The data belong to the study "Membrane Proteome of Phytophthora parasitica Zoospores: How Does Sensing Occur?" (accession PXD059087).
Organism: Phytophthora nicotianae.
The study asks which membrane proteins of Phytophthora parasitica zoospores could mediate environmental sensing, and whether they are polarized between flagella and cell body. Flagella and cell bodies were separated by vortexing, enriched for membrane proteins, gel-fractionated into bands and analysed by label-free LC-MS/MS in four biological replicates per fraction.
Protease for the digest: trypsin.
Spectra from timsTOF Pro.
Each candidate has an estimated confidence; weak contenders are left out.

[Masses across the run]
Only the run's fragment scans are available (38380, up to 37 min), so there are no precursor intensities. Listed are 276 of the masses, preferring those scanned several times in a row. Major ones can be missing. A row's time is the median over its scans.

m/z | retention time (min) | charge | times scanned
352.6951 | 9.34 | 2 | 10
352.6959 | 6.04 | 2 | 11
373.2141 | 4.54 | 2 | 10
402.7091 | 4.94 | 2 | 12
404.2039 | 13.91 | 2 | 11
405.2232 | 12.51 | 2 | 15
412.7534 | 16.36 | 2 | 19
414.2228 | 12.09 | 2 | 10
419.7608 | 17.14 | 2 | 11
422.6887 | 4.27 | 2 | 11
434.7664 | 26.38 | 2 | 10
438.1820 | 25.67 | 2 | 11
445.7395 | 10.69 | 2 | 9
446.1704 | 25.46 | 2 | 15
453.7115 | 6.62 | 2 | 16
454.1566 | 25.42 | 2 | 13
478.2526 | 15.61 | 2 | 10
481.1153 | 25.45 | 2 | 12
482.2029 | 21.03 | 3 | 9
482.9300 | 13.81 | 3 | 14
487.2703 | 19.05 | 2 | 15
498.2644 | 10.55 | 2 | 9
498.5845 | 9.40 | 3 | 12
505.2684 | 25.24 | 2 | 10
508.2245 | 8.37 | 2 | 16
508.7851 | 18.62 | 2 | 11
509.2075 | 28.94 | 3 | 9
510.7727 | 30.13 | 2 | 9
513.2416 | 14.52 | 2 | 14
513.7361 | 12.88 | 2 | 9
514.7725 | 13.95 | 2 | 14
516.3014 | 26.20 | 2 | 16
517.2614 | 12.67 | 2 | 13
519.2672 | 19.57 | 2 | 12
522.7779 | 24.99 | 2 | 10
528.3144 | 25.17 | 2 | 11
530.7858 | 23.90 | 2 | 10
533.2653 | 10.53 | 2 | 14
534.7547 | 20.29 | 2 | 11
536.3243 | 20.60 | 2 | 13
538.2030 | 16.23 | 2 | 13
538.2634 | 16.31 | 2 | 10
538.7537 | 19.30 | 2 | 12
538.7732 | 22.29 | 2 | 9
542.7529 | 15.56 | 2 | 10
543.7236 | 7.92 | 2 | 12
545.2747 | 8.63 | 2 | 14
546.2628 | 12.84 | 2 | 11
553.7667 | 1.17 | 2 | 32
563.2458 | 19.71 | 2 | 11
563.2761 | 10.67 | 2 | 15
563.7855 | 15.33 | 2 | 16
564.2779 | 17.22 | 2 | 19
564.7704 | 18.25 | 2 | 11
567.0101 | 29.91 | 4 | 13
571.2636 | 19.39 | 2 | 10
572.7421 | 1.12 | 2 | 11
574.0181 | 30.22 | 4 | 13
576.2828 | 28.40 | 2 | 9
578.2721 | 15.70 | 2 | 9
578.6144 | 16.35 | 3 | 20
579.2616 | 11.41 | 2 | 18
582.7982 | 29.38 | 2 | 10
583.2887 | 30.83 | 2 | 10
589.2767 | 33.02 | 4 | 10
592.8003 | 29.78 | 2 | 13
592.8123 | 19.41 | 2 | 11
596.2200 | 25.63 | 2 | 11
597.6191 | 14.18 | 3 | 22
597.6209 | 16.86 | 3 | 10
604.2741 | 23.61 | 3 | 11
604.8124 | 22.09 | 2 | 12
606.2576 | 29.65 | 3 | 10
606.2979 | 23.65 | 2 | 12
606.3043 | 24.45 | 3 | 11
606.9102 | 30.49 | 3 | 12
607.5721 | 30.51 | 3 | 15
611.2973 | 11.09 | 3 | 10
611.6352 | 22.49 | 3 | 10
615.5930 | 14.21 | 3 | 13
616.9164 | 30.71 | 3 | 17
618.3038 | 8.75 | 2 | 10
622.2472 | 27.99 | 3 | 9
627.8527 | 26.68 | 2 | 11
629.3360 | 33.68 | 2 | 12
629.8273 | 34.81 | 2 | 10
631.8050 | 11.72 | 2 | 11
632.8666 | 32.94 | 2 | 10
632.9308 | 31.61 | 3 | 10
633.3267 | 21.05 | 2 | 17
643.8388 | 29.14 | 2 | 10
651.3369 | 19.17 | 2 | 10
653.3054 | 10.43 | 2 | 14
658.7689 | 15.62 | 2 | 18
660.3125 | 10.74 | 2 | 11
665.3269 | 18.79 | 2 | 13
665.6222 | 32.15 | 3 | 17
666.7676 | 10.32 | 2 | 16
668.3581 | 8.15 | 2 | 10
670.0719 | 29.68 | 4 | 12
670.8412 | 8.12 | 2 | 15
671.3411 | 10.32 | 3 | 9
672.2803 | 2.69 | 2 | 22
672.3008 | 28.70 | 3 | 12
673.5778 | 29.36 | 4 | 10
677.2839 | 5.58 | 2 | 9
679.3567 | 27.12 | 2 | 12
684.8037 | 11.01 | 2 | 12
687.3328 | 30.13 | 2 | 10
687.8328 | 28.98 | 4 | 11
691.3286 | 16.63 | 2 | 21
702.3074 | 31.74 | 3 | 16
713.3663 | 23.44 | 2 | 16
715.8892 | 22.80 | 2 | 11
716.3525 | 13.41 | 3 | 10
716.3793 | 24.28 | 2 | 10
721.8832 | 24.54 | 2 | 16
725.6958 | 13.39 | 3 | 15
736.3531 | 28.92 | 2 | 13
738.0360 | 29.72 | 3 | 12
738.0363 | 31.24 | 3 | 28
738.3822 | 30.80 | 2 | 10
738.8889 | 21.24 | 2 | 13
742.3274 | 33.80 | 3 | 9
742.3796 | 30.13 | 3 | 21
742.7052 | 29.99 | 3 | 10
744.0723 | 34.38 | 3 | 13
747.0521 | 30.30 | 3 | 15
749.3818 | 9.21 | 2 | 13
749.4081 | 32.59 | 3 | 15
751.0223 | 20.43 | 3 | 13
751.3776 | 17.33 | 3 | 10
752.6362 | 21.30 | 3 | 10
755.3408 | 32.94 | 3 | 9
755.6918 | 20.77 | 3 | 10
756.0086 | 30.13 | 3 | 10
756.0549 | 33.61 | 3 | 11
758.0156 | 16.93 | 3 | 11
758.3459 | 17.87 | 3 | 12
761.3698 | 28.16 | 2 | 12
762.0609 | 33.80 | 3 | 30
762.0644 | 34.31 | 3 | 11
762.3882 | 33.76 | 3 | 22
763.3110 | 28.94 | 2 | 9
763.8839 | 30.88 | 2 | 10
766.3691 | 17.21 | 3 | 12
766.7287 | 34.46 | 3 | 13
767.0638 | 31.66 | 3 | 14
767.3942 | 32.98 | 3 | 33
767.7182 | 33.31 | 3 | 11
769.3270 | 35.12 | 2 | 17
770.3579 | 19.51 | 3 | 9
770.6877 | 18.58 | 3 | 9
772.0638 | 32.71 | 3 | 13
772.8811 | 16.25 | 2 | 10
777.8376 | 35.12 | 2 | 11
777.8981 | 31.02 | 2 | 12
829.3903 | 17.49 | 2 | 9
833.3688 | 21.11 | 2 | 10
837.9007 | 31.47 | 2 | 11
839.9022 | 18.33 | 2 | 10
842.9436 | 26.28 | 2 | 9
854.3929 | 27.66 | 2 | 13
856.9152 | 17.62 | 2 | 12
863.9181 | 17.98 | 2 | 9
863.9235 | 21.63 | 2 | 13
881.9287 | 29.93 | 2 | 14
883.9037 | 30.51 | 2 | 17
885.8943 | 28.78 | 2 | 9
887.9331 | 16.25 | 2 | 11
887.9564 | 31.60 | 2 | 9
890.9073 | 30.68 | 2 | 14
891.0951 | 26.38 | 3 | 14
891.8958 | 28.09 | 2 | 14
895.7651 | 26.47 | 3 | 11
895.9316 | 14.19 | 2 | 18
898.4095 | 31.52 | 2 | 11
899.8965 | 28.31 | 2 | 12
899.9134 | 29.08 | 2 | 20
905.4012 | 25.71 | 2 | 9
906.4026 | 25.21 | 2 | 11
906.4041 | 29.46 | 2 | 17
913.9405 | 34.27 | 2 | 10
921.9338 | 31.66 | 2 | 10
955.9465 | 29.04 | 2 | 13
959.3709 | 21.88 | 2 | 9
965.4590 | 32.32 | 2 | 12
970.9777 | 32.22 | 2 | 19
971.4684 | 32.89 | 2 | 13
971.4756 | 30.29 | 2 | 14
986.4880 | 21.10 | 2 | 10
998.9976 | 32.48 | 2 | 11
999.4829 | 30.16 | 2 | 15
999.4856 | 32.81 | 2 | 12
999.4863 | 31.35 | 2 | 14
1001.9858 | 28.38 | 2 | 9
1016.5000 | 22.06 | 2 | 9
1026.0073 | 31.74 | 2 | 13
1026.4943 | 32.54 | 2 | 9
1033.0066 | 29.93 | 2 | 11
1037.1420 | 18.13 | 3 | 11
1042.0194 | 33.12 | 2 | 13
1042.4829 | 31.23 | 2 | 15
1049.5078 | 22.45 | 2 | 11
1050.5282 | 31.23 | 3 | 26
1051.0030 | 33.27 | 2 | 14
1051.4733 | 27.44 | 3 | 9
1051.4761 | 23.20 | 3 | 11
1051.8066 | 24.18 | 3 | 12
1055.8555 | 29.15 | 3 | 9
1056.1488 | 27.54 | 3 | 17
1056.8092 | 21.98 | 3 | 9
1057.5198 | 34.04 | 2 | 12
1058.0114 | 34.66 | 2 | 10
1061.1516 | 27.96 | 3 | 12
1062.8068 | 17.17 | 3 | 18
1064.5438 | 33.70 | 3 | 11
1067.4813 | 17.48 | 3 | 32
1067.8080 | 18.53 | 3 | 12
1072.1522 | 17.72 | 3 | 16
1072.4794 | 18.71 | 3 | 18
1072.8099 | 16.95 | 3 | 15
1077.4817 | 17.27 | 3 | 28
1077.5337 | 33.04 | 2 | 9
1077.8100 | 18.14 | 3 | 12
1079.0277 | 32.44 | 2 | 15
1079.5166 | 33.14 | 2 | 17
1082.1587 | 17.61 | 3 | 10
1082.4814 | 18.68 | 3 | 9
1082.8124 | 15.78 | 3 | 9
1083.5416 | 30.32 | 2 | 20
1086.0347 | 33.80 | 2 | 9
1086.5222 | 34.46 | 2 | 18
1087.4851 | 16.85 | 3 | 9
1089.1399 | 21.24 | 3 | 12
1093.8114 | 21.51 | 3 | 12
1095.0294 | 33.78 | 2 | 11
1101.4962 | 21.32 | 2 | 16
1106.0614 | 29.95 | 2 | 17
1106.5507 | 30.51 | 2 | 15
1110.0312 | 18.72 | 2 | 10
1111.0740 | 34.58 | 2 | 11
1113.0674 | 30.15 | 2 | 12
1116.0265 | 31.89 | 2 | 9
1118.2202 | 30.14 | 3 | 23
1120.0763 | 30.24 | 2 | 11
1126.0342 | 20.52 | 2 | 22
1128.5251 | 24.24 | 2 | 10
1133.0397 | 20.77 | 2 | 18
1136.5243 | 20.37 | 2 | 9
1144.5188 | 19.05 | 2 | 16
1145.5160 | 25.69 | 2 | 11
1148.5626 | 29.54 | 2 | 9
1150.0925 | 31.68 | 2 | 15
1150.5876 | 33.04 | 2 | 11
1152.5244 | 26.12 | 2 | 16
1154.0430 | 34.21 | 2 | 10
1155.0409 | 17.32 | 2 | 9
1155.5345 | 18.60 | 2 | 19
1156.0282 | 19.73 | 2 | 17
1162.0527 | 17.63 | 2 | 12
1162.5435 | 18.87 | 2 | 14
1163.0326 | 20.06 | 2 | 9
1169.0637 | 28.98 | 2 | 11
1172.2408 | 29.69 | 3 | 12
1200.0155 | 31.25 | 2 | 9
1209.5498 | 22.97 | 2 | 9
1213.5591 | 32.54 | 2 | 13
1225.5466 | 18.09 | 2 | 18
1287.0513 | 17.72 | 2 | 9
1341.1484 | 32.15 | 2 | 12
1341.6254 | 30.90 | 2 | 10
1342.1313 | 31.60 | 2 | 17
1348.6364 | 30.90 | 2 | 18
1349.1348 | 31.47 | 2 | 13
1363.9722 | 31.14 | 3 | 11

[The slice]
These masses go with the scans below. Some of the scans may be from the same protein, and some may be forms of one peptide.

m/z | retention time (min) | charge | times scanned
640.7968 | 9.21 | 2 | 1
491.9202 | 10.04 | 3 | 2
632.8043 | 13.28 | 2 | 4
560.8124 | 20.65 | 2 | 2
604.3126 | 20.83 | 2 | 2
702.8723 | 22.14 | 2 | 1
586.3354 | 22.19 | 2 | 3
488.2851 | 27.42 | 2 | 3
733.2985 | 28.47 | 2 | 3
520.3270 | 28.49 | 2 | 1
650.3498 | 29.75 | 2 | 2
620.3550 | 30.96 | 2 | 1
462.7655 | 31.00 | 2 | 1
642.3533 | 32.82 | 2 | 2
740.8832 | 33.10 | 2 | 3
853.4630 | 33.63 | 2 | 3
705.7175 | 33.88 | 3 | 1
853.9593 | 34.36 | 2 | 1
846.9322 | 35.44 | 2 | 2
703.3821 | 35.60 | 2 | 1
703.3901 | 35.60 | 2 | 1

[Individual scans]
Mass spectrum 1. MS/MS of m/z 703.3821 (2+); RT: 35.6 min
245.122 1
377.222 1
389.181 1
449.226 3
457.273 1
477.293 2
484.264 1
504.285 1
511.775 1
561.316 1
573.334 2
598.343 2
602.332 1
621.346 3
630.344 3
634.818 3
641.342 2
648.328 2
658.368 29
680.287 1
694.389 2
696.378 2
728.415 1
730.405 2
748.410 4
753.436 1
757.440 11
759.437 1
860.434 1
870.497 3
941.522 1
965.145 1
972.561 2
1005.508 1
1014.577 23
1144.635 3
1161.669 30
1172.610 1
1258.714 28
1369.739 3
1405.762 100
Best candidate: FPFGSLVPLWSR
Posterior probability: 99%
Fragment assignments:
y4: 561.316
y5: 658.368
y6: 757.440
y9: 1014.577
y10: 1161.669
y11: 1258.714
b4: 449.226
b7: 748.410
b10: 1144.635
y2-NH3: 245.122
y5-NH3: 641.342
y11-NH3 2+: 621.346
b7-H2O: 730.405
parent-H2O 2+: 694.389

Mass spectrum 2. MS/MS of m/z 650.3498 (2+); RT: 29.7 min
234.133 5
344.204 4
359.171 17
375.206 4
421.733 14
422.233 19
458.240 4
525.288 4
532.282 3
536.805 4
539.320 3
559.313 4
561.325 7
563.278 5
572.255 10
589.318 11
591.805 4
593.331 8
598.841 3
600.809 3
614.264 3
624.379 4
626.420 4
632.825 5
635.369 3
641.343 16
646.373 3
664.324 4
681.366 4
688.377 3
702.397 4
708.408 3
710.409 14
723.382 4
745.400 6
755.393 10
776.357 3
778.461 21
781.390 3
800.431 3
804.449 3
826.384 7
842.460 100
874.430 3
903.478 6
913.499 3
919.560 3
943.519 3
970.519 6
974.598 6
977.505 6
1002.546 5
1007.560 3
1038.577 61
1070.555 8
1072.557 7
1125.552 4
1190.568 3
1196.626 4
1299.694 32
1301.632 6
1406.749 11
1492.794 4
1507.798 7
Best candidate: NFPVPGVGPIM(ox)R
Posterior probability: 99%
Fragment assignments:
y4: 532.282
y5: 589.318
y6: 688.377
y7: 745.400
y8: 842.460
y8 2+: 421.733
y10: 1038.577
y11 2+: 593.331
b3: 359.171
b4: 458.240
y6-CH4SO: 624.379
y8-CH4SO: 778.461
y11-CH4SO 2+: 561.325
parent-H2O 2+: 641.343
parent: 1299.694

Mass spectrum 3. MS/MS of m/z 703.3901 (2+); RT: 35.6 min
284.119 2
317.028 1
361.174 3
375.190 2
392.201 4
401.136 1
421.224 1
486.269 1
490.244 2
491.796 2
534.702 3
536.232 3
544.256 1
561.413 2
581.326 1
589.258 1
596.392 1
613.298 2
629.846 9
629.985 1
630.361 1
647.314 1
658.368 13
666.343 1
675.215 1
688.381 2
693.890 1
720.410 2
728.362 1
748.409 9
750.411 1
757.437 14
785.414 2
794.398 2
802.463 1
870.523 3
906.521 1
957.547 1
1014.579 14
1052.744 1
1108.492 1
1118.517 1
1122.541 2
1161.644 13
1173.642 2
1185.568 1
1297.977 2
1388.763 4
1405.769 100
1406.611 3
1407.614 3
Same precursor as scan 1 and at about the same time. Shared peaks include that scan's b7, y5, y6, y9 and y10.
Best candidate: FPFGSLVPLWSR
Posterior probability: 99%
Fragment assignments:
y5: 658.368
y6: 757.437
y7: 870.523
y8: 957.547
y9: 1014.579
y10: 1161.644
y10 2+: 581.326
y11 2+: 629.846
b3: 392.201
b7: 748.409
a7: 720.410
parent: 1405.769

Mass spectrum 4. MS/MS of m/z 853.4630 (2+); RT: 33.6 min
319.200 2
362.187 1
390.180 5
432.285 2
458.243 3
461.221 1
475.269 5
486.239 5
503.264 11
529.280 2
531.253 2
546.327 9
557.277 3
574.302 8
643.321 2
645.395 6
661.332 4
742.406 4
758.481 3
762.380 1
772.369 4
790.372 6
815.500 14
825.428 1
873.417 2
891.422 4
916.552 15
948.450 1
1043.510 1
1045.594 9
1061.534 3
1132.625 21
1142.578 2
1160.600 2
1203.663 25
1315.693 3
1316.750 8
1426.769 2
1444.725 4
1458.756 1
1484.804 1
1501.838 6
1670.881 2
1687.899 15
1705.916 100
Best candidate: GFGQIASETGLVNLATK
Posterior probability: 99%
Fragment assignments:
y3: 319.200
y4: 432.285
y5: 546.327
y6: 645.395
y7: 758.481
y8: 815.500
y9: 916.552
y10: 1045.594
y11: 1132.625
y12: 1203.663
y13: 1316.750
y15: 1501.838
b4: 390.180
b5: 503.264
b6: 574.302
b7: 661.332
b8: 790.372
b9: 891.422
b10: 948.450
b11: 1061.534
b12: 1160.600
b15: 1458.756
y15-NH3: 1484.804
y15-H2O 2+: 742.406
b5-NH3: 486.239
b6-NH3: 557.277
b7-H2O: 643.321
b8-H2O: 772.369
b9-H2O: 873.417
b11-H2O: 1043.510
b12-H2O: 1142.578
a4: 362.187
a5: 475.269
a8: 762.380
parent: 1705.916

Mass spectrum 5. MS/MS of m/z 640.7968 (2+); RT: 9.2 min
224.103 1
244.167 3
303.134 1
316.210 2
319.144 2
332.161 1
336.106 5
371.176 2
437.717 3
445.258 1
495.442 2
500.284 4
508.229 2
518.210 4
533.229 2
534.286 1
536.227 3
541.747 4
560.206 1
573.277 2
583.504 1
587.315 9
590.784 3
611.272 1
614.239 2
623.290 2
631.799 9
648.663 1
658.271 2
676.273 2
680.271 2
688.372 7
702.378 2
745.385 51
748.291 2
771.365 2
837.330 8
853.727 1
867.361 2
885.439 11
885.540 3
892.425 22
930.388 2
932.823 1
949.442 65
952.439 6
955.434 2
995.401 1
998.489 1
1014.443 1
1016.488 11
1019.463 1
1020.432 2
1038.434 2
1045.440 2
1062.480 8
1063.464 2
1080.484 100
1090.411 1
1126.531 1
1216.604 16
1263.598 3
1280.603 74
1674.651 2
Best candidate: TVMGM(ox)GTSGGAAPK
Posterior probability: 99%
Fragment assignments:
y2: 244.167
y6: 500.284
y7: 587.315
y8: 688.372
y9: 745.385
y10: 892.425
y11: 949.442
y12: 1080.484
b3: 332.161
b5: 536.227
y11-CH4SO: 885.439
y12-CH4SO: 1016.488
y12-H2O: 1062.480
y12-NH3: 1063.464
b4-H2O: 371.176
b5-H2O: 518.210
b7-H2O: 676.273
a5: 508.229
parent-H2O 2+: 631.799
parent: 1280.603
int MGM(ox): 336.106

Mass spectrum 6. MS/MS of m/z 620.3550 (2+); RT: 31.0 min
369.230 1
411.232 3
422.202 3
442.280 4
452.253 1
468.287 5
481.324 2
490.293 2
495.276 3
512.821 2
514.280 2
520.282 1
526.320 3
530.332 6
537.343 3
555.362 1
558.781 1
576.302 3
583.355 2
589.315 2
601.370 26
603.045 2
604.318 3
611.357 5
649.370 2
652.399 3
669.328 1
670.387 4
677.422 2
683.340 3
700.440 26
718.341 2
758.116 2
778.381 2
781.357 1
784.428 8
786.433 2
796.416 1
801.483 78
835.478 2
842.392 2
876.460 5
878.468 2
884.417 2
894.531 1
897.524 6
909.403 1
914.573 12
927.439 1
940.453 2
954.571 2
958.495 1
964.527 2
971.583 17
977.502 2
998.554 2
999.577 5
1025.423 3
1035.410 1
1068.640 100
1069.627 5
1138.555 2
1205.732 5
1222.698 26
Best candidate: GNPGITVALLER
Posterior probability: 99%
Fragment assignments:
y4: 530.332
y5: 601.370
y6: 700.440
y7: 801.483
y8: 914.573
y9: 971.583
y10: 1068.640
y5-H2O: 583.355
y9-NH3: 954.571
y10-NH3 2+: 526.320
b5-NH3: 422.202
parent-H2O 2+: 611.357
int PGITV: 468.287

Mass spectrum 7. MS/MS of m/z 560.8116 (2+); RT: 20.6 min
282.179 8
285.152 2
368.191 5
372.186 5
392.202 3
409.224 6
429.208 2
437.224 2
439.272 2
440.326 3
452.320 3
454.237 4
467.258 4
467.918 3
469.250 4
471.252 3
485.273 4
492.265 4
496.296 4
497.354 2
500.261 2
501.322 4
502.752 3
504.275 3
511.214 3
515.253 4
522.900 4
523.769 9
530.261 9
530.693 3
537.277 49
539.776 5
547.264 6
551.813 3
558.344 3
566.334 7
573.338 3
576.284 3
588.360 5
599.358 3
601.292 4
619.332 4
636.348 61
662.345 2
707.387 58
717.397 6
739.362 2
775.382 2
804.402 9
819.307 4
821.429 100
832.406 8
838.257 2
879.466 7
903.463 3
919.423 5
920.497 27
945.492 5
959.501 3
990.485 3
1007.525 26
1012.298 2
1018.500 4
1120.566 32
Best candidate: LSVNAVGAYAR
Posterior probability: 99%
Fragment assignments:
y3: 409.224
y5: 537.277
y6: 636.348
y7: 707.387
y8: 821.429
y9: 920.497
y10: 1007.525
y10 2+: 504.275
b5: 485.273
y8-NH3: 804.402
y9-NH3: 903.463
b3-H2O: 282.179
b5-H2O: 467.258
b6-H2O: 566.334
parent-H2O 2+: 551.813
int SVNA: 372.186

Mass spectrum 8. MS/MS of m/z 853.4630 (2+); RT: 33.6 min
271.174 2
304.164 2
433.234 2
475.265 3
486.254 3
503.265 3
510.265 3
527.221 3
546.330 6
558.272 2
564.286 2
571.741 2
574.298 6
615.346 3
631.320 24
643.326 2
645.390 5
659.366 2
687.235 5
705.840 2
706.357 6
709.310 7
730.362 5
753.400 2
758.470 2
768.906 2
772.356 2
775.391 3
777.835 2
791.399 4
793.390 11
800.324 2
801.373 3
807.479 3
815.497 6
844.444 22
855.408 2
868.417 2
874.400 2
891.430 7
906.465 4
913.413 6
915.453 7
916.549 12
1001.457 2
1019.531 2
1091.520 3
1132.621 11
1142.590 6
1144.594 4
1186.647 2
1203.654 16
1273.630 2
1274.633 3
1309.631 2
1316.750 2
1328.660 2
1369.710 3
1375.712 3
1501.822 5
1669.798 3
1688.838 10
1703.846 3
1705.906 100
Same precursor as scan 4 and at about the same time. Shared peaks include scan 4's y6, y7, y8, y9, y11, y12, y13 and y15.
Best candidate: GFGQIASETGLVNLATK
Posterior probability: 99%
Fragment assignments:
y5: 546.330
y6: 645.390
y7: 758.470
y8: 815.497
y9: 916.549
y11: 1132.621
y12: 1203.654
y13: 1316.750
y15: 1501.822
b5: 503.265
b6: 574.298
b9: 891.430
b13: 1274.633
y12-NH3: 1186.647
b7-H2O: 643.326
b8-H2O: 772.356
b9-NH3: 874.400
b12-H2O: 1142.590
b14-H2O: 1369.710
a5: 475.265
parent-H2O 2+: 844.444
parent: 1705.906

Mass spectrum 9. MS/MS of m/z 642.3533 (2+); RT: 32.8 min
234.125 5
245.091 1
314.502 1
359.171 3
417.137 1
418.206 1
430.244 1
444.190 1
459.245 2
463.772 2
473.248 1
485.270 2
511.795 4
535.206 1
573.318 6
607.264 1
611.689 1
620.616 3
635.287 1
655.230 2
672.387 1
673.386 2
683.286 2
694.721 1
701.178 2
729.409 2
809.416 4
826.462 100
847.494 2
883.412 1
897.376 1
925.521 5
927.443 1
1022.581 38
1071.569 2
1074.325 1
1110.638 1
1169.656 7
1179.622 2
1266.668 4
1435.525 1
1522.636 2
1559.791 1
Against scan 2, this peptide measures about 15.99 Da lighter. Shared peaks include scan 2's b3. Moved by the same mass: scan 2's y5 to 573.318, y6 to 672.387, y7 to 729.409, y8 to 826.462, y10 to 1022.581.
Best candidate: NFPVPGVGPIMR
Posterior probability: 99%
Fragment assignments:
y5: 573.318
y6: 672.387
y7: 729.409
y8: 826.462
y9: 925.521
y10: 1022.581
y10 2+: 511.795
y11: 1169.656
b3: 359.171
b2-NH3: 245.091
a2: 234.125

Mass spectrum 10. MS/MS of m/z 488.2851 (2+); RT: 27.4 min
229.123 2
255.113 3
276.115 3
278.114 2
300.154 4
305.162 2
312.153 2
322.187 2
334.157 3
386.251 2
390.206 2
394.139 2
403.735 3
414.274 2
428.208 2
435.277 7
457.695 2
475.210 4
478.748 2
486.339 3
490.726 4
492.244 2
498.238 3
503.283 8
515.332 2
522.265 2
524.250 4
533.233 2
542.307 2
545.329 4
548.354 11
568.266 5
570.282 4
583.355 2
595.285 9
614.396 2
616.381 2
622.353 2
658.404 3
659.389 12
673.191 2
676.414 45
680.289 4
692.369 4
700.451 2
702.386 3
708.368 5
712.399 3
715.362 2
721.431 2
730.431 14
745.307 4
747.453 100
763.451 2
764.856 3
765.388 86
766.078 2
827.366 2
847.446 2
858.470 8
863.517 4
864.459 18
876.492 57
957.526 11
Best candidate: VEAQLLFR
Posterior probability: 99%
Fragment assignments:
y2: 322.187
y3: 435.277
y4: 548.354
y5: 676.414
y6: 747.453
y7: 876.492
b3: 300.154
b4: 428.208
y2-NH3: 305.162
y5-NH3: 659.389
y6-NH3: 730.431
y7-H2O: 858.470
Probably co-isolated: LVGLAFDSR (2+), giving y5 595.285, y6 708.368, y7 765.388, y8 864.459

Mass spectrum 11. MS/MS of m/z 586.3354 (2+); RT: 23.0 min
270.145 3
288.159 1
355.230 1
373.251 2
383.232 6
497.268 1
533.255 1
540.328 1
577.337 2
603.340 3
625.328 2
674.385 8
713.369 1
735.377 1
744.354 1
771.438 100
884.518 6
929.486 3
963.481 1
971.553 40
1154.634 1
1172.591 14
Best candidate: SISLPASAVAGAK
Posterior probability: 90%
Fragment assignments:
y7: 603.340
y8: 674.385
y9: 771.438
y10: 884.518
y11: 971.553
b3: 288.159
b3-H2O: 270.145
b4-H2O: 383.232
parent-H2O 2+: 577.337

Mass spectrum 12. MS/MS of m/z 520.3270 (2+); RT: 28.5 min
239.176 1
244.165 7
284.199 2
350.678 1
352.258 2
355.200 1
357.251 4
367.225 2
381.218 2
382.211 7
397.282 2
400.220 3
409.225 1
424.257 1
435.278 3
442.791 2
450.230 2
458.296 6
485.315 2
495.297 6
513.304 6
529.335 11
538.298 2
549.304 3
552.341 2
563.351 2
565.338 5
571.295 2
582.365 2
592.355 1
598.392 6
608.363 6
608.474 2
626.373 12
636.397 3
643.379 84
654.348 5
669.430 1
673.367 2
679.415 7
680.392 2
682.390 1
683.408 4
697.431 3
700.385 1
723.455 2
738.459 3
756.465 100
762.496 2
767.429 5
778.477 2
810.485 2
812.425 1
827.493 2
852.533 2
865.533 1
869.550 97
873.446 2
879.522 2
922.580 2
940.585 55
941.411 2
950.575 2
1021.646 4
Best candidate: VALLNATLPK
Posterior probability: 99%
Fragment assignments:
y2: 244.165
y3: 357.251
y4: 458.296
y5: 529.335
y6: 643.379
y7: 756.465
y8: 869.550
y8 2+: 435.278
y9: 940.585
b3: 284.199
b4: 397.282
b6: 582.365
b7: 683.408
y7-H2O: 738.459
y8-NH3: 852.533
y9-H2O: 922.580
b6-NH3: 565.338
b8-H2O: 778.477
int LNAT: 400.220

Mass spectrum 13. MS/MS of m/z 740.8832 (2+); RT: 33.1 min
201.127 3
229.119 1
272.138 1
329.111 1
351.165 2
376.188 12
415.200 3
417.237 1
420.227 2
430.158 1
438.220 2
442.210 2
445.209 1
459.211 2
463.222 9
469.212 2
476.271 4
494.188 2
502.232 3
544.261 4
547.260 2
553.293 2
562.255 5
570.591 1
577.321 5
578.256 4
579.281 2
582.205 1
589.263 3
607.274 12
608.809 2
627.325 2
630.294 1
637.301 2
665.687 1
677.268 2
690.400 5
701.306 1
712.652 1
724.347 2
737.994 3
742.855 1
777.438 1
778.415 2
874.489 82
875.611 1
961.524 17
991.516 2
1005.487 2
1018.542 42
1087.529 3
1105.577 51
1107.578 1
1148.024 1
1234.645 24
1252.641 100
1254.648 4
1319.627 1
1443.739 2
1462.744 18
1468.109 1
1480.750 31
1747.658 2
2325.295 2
Best candidate: DIFSGSPSLTTLDK
Posterior probability: 99%
Fragment assignments:
y4: 476.271
y5: 577.321
y6: 690.400
y7: 777.438
y8: 874.489
y9: 961.524
y10: 1018.542
y11: 1105.577
y11 2+: 553.293
y12: 1252.641
b2: 229.119
b3: 376.188
b4: 463.222
b6: 607.274
b10: 1005.487
y12-H2O: 1234.645
b4-H2O: 445.209
b5-H2O: 502.232
b6-H2O: 589.263
a2: 201.127
a6: 579.281
parent: 1480.750

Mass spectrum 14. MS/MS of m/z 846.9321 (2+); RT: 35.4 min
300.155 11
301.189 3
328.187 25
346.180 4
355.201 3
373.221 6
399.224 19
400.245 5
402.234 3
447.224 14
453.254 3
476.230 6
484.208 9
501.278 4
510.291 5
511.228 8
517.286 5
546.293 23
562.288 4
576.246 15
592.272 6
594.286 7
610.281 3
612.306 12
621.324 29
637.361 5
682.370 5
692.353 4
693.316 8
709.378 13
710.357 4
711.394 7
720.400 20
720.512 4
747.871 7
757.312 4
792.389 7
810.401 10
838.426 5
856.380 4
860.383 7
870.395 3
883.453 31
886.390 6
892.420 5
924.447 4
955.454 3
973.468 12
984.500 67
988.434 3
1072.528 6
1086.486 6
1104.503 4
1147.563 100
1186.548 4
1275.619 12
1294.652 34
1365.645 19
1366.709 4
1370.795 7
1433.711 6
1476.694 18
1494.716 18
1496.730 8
Best candidate: VVEAFYTYVFTEPK
Posterior probability: 99%
Fragment assignments:
y5: 621.324
y6: 720.400
y7: 883.453
y8: 984.500
y9: 1147.563
y10: 1294.652
y12: 1494.716
y12 2+: 747.871
b3: 328.187
b4: 399.224
b5: 546.293
b7: 810.401
b8: 973.468
b9: 1072.528
y3-H2O: 355.201
y12-H2O: 1476.694
b7-H2O: 792.389
b8-H2O: 955.454
parent-NH3 2+: 838.426
int VEA: 300.155
int VEAF: 447.224

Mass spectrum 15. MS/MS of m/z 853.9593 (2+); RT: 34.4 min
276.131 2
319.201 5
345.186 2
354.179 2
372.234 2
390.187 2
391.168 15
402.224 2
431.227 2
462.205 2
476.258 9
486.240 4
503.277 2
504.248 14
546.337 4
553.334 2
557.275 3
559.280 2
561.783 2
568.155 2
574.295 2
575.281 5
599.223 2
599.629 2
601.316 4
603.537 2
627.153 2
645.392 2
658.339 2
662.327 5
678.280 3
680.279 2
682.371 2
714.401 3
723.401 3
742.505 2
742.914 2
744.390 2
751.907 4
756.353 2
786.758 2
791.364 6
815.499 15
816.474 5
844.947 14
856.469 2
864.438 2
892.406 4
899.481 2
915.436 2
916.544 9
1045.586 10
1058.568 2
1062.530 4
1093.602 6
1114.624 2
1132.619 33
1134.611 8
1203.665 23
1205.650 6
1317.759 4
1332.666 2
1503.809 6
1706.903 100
Compared with scan 4, the neutral mass is about 0.99 Da heavier. Shared peaks include that scan's y3, y6, y8, y9, y10, y11 and y12. Shifted by that mass: that scan's b4 to 391.168, b5 to 504.248, b6 to 575.281, b7 to 662.327, b8 to 791.364.
Best candidate: GFGQ(deam)IASETGLVNLATK
Posterior probability: 98%
Fragment assignments:
y3: 319.201
y6: 645.392
y8: 815.499
y9: 916.544
y10: 1045.586
y11: 1132.619
y12: 1203.665
y14 2+: 723.401
y15 2+: 751.907
b4: 391.168
b5: 504.248
b6: 575.281
b7: 662.327
b8: 791.364
b9: 892.406
b11: 1062.530
y11-H2O: 1114.624
y14-H2O 2+: 714.401
y15-H2O 2+: 742.914
b5-H2O: 486.240
b6-H2O: 557.275
parent-H2O 2+: 844.947
parent: 1706.903

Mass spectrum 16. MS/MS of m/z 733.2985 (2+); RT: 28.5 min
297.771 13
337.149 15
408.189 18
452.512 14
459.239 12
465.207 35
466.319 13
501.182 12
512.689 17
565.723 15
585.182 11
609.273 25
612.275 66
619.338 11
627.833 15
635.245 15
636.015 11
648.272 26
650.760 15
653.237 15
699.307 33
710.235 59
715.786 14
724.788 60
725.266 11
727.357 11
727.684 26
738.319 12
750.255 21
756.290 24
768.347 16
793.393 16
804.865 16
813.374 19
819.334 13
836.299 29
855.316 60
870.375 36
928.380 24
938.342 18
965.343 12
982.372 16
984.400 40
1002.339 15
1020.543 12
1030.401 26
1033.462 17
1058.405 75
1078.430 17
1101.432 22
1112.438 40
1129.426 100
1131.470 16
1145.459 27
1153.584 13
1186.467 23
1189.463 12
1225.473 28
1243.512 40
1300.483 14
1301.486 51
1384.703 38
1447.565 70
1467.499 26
Best candidate: FSSC(cam)GGGGGSFGAGGGF
Posterior probability: 99%
Fragment assignments:
y4: 337.149
y5: 408.189
y6: 465.207
y7: 612.275
y8: 699.307
y11: 870.375
y13: 984.400
b7: 653.237
b12: 1058.405
b13: 1129.426
b14: 1186.467
b16: 1300.483
y9-H2O: 738.319
b10-H2O: 836.299
b15-H2O: 1225.473
a12: 1030.401
a13: 1101.432
parent-NH3 2+: 724.788

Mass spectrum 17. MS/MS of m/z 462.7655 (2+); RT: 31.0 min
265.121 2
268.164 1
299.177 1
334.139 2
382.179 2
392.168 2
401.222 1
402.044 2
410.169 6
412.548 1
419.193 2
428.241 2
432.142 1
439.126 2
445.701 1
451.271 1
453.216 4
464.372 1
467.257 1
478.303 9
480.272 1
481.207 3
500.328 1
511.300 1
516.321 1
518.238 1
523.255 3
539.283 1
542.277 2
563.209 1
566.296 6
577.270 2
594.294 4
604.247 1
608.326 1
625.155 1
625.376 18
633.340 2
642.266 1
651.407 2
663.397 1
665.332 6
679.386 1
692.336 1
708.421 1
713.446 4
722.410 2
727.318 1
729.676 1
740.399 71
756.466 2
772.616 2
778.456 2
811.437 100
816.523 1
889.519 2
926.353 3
Best candidate: IADFFLAK
Posterior probability: 99%
Fragment assignments:
y4: 478.303
y5: 625.376
y6: 740.399
y7: 811.437
b5: 594.294
a5: 566.296
int ADF: 334.139
int DFF: 410.169
int ADFF: 481.207
int DFFL: 523.255

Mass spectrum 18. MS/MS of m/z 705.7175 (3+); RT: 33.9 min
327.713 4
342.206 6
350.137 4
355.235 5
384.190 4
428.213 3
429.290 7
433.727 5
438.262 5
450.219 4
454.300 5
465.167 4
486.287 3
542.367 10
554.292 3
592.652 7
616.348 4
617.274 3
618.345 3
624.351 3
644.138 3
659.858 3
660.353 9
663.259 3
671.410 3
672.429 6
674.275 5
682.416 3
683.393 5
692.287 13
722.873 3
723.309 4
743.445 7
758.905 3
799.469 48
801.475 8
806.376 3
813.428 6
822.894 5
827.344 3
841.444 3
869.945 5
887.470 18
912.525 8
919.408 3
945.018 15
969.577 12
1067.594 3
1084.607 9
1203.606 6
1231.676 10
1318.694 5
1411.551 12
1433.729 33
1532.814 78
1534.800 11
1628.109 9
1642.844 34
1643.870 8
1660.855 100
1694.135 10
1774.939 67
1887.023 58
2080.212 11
Best candidate: EVIIQVDSFDGLGAEIGKPK
Posterior probability: 99%
Fragment assignments:
y4: 429.290
y5: 542.367
y6: 671.410
y8: 799.469
y10: 969.577
y11: 1084.607
y12: 1231.676
y12 2+: 616.348
y13: 1318.694
y13 2+: 659.858
y14: 1433.729
y15: 1532.814
y16: 1660.855
y17 2+: 887.470
y18: 1887.023
b3: 342.206
b6: 682.416
b11: 1203.606
y3-NH3: 355.235
y11-NH3: 1067.594
y16-H2O: 1642.844
int DSF: 350.137
int DSFD: 465.167

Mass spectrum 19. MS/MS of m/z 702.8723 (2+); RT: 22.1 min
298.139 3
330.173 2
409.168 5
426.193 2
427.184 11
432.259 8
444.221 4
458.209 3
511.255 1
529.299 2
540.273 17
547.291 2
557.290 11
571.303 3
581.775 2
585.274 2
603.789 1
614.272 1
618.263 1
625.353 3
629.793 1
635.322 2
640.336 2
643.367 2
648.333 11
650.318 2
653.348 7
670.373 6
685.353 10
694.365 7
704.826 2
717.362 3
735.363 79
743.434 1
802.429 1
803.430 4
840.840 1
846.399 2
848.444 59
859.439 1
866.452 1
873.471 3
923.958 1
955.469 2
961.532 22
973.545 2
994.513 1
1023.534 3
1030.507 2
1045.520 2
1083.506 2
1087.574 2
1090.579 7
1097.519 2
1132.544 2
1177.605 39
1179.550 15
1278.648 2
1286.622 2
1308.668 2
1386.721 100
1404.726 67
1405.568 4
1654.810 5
Best candidate: QVSELISTDSAVR
Posterior probability: 99%
Fragment assignments:
y4: 432.259
y5: 547.291
y6: 648.333
y7: 735.363
y8: 848.444
y9: 961.532
y10: 1090.579
y11: 1177.605
b5: 557.290
b6: 670.373
y7-H2O: 717.362
b3-NH3: 298.139
b4-H2O: 426.193
b4-NH3: 427.184
b5-NH3: 540.273
b6-NH3: 653.348
b9-H2O: 955.469
a5: 529.299
parent-NH3 2+: 694.365
parent: 1404.726

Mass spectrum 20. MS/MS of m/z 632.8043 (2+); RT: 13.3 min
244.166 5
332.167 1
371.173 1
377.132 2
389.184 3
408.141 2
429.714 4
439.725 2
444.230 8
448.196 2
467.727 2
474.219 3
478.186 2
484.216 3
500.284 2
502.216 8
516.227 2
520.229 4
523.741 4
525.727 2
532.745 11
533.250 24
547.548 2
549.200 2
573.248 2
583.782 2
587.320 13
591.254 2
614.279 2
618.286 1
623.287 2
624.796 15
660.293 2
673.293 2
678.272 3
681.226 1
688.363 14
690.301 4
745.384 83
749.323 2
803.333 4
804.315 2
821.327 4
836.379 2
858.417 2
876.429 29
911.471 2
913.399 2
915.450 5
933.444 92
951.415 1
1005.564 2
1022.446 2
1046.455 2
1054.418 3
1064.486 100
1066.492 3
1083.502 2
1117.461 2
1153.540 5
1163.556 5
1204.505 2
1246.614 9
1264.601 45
Relative to scan 5, the neutral mass is about 15.98 Da lighter. Recurring here: that scan's b3, y2, y6, y7, y8 and y9. Shifted by that mass: that scan's b5 to 520.229, y10 to 876.429, y11 to 933.444, y12 to 1064.486.
Best candidate: TVMGMGTSGGAAPK
Posterior probability: 99%
Fragment assignments:
y2: 244.166
y6: 500.284
y7: 587.320
y8: 688.363
y9: 745.384
y10: 876.429
y11: 933.444
y12: 1064.486
y12 2+: 532.745
y13: 1163.556
b3: 332.167
b4: 389.184
b5: 520.229
y10-H2O: 858.417
y10-H2O 2+: 429.714
y11-H2O: 915.450
y12-H2O 2+: 523.741
b4-H2O: 371.173
b5-H2O: 502.216
b7-H2O: 660.293
parent: 1264.601
int MGMG: 377.132

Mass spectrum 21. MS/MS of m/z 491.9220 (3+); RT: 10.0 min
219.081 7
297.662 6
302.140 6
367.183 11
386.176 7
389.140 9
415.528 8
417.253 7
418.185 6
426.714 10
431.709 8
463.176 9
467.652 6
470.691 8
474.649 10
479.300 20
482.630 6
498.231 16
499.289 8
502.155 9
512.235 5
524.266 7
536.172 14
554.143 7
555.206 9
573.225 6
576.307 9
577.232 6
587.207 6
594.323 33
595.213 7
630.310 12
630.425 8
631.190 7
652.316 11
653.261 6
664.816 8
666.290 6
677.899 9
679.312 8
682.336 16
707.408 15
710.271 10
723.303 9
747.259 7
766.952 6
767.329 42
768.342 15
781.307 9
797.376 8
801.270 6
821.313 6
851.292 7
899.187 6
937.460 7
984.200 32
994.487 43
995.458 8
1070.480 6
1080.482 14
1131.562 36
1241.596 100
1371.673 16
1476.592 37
Best candidate: TIQHGDDIDGFKK
Posterior probability: 90%
Fragment assignments:
y4: 479.300
y5: 594.323
y5 2+: 297.662
y6: 707.408
y8: 937.460
y9: 994.487
y10: 1131.562
y11 2+: 630.310
b6: 652.316
b7: 767.329
b9: 995.458
b9 2+: 498.231
y5-H2O: 576.307
y11-H2O: 1241.596
b8-H2O 2+: 431.709

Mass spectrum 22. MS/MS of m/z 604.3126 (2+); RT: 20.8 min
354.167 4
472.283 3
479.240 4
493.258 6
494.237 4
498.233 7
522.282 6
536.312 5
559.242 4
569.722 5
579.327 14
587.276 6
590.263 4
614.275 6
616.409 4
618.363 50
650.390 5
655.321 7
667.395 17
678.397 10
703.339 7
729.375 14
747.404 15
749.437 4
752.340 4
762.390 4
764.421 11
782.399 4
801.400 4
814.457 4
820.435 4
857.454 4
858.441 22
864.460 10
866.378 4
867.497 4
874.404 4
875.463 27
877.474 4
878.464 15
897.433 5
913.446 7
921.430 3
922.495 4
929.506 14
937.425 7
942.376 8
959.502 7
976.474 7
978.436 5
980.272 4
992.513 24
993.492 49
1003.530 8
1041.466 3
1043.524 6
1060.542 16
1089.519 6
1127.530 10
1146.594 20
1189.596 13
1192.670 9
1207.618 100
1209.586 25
Best candidate: FGQQEPFLNK
Posterior probability: 99%
Fragment assignments:
y5: 618.363
y6: 747.404
y7: 875.463
y8: 1003.530
y9: 1060.542
b5: 590.263
y7-H2O: 857.454
y7-NH3: 858.441
y8-H2O 2+: 493.258
y9-NH3: 1043.524
parent: 1207.618

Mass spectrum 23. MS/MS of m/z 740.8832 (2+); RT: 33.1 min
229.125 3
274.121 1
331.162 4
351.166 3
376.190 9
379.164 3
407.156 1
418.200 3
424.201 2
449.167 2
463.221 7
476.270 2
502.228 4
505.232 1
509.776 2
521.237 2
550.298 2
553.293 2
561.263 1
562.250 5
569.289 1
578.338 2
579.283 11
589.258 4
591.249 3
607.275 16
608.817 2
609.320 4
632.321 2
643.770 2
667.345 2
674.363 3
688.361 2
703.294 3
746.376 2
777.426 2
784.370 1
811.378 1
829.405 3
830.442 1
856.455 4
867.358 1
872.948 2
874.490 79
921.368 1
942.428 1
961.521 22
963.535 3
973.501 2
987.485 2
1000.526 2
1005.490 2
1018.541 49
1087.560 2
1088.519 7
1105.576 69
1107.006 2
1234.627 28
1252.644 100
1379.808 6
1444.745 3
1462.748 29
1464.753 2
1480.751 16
Same precursor as scan 13 and at about the same time. Shared peaks include scan 13's y4, y7, y8, y9, y10, y11, y11 2+ and y12.
Best candidate: DIFSGSPSLTTLDK
Posterior probability: 99%
Fragment assignments:
y4: 476.270
y7: 777.426
y8: 874.490
y9: 961.521
y10: 1018.541
y10 2+: 509.776
y11: 1105.576
y11 2+: 553.293
y12: 1252.644
b3: 376.190
b4: 463.221
b6: 607.275
b10: 1005.490
y10-H2O: 1000.526
y11-H2O: 1087.560
y12-H2O: 1234.627
y13-H2O 2+: 674.363
b5-H2O: 502.228
b6-H2O: 589.258
b10-H2O: 987.485
b11-H2O: 1088.519
a6: 579.283
parent: 1480.751
int FSGS: 379.164

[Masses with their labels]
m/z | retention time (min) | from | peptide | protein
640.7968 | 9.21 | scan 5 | TVMGM(ox)GTSGGAAPK | Phosphate carrier protein (W2LSR8)
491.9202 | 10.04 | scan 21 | TIQHGDDIDGFKK | Acyl-coenzyme A dehydrogenase (A0A0W8B6R2)
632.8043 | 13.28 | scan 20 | TVMGMGTSGGAAPK | Phosphate carrier protein (W2LSR8)
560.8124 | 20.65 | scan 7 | LSVNAVGAYAR | Acyl-coenzyme A dehydrogenase (A0A0W8B6R2)
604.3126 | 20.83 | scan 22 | FGQQEPFLNK | Leukotriene A-4 hydrolase (A0A0W8CXJ3)
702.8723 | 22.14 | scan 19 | QVSELISTDSAVR | Acyl-coenzyme A dehydrogenase (A0A0W8B6R2)
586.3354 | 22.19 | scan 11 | SISLPASAVAGAK | Acyl-coenzyme A dehydrogenase (A0A0W8B6R2)
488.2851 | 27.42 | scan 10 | VEAQLLFR | Leukotriene A-4 hydrolase (A0A0W8CXJ3)
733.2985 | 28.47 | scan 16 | FSSC(cam)GGGGGSFGAGGGF | -
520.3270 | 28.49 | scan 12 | VALLNATLPK | Acyl-coenzyme A dehydrogenase (A0A0W8B6R2)
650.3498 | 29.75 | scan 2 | NFPVPGVGPIM(ox)R | Acyl-coenzyme A dehydrogenase (A0A0W8B6R2)
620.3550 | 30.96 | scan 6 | GNPGITVALLER | Acyl-coenzyme A dehydrogenase (A0A0W8B6R2)
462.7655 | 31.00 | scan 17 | IADFFLAK | Leukotriene A-4 hydrolase (A0A0W8CXJ3)
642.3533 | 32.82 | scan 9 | NFPVPGVGPIMR | Acyl-coenzyme A dehydrogenase (A0A0W8B6R2)
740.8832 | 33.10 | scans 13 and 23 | DIFSGSPSLTTLDK | a variant or close relative of Acyl-coenzyme A dehydrogenase (A0A0W8B6R2)
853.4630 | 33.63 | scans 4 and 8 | GFGQIASETGLVNLATK | Phosphate carrier protein (W2LSR8)
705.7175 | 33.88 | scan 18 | EVIIQVDSFDGLGAEIGKPK | Acyl-coenzyme A dehydrogenase (A0A0W8B6R2)
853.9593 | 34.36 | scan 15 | GFGQ(deam)IASETGLVNLATK | Phosphate carrier protein (W2LSR8)
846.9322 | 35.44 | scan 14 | VVEAFYTYVFTEPK | Phosphate carrier protein (W2LSR8)
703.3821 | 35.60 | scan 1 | FPFGSLVPLWSR | Phosphate carrier protein (W2LSR8)
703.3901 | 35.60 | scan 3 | FPFGSLVPLWSR | Phosphate carrier protein (W2LSR8)

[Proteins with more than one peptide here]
- Scans 1, 3, 4, 5, 8, 14, 15 and 20: 4 peptides of Phosphate carrier protein (AM587_10009230, W2LSR8). These scans cover residues 204-215, 230-243, 289-305 and 330-343 of its 345 residues.
- Scans 2, 6, 7, 9, 11, 12, 13, 18, 19, 21 and 23: 9 peptides of Acyl-coenzyme A dehydrogenase (AM587_10004168, A0A0W8B6R2) or of its close relatives.
- Scans 10, 17 and 22: 3 peptides of Leukotriene A-4 hydrolase (AM587_10011396, A0A0W8CXJ3). These scans cover residues 160-169, 414-421 and 901-908 of its 1058 residues.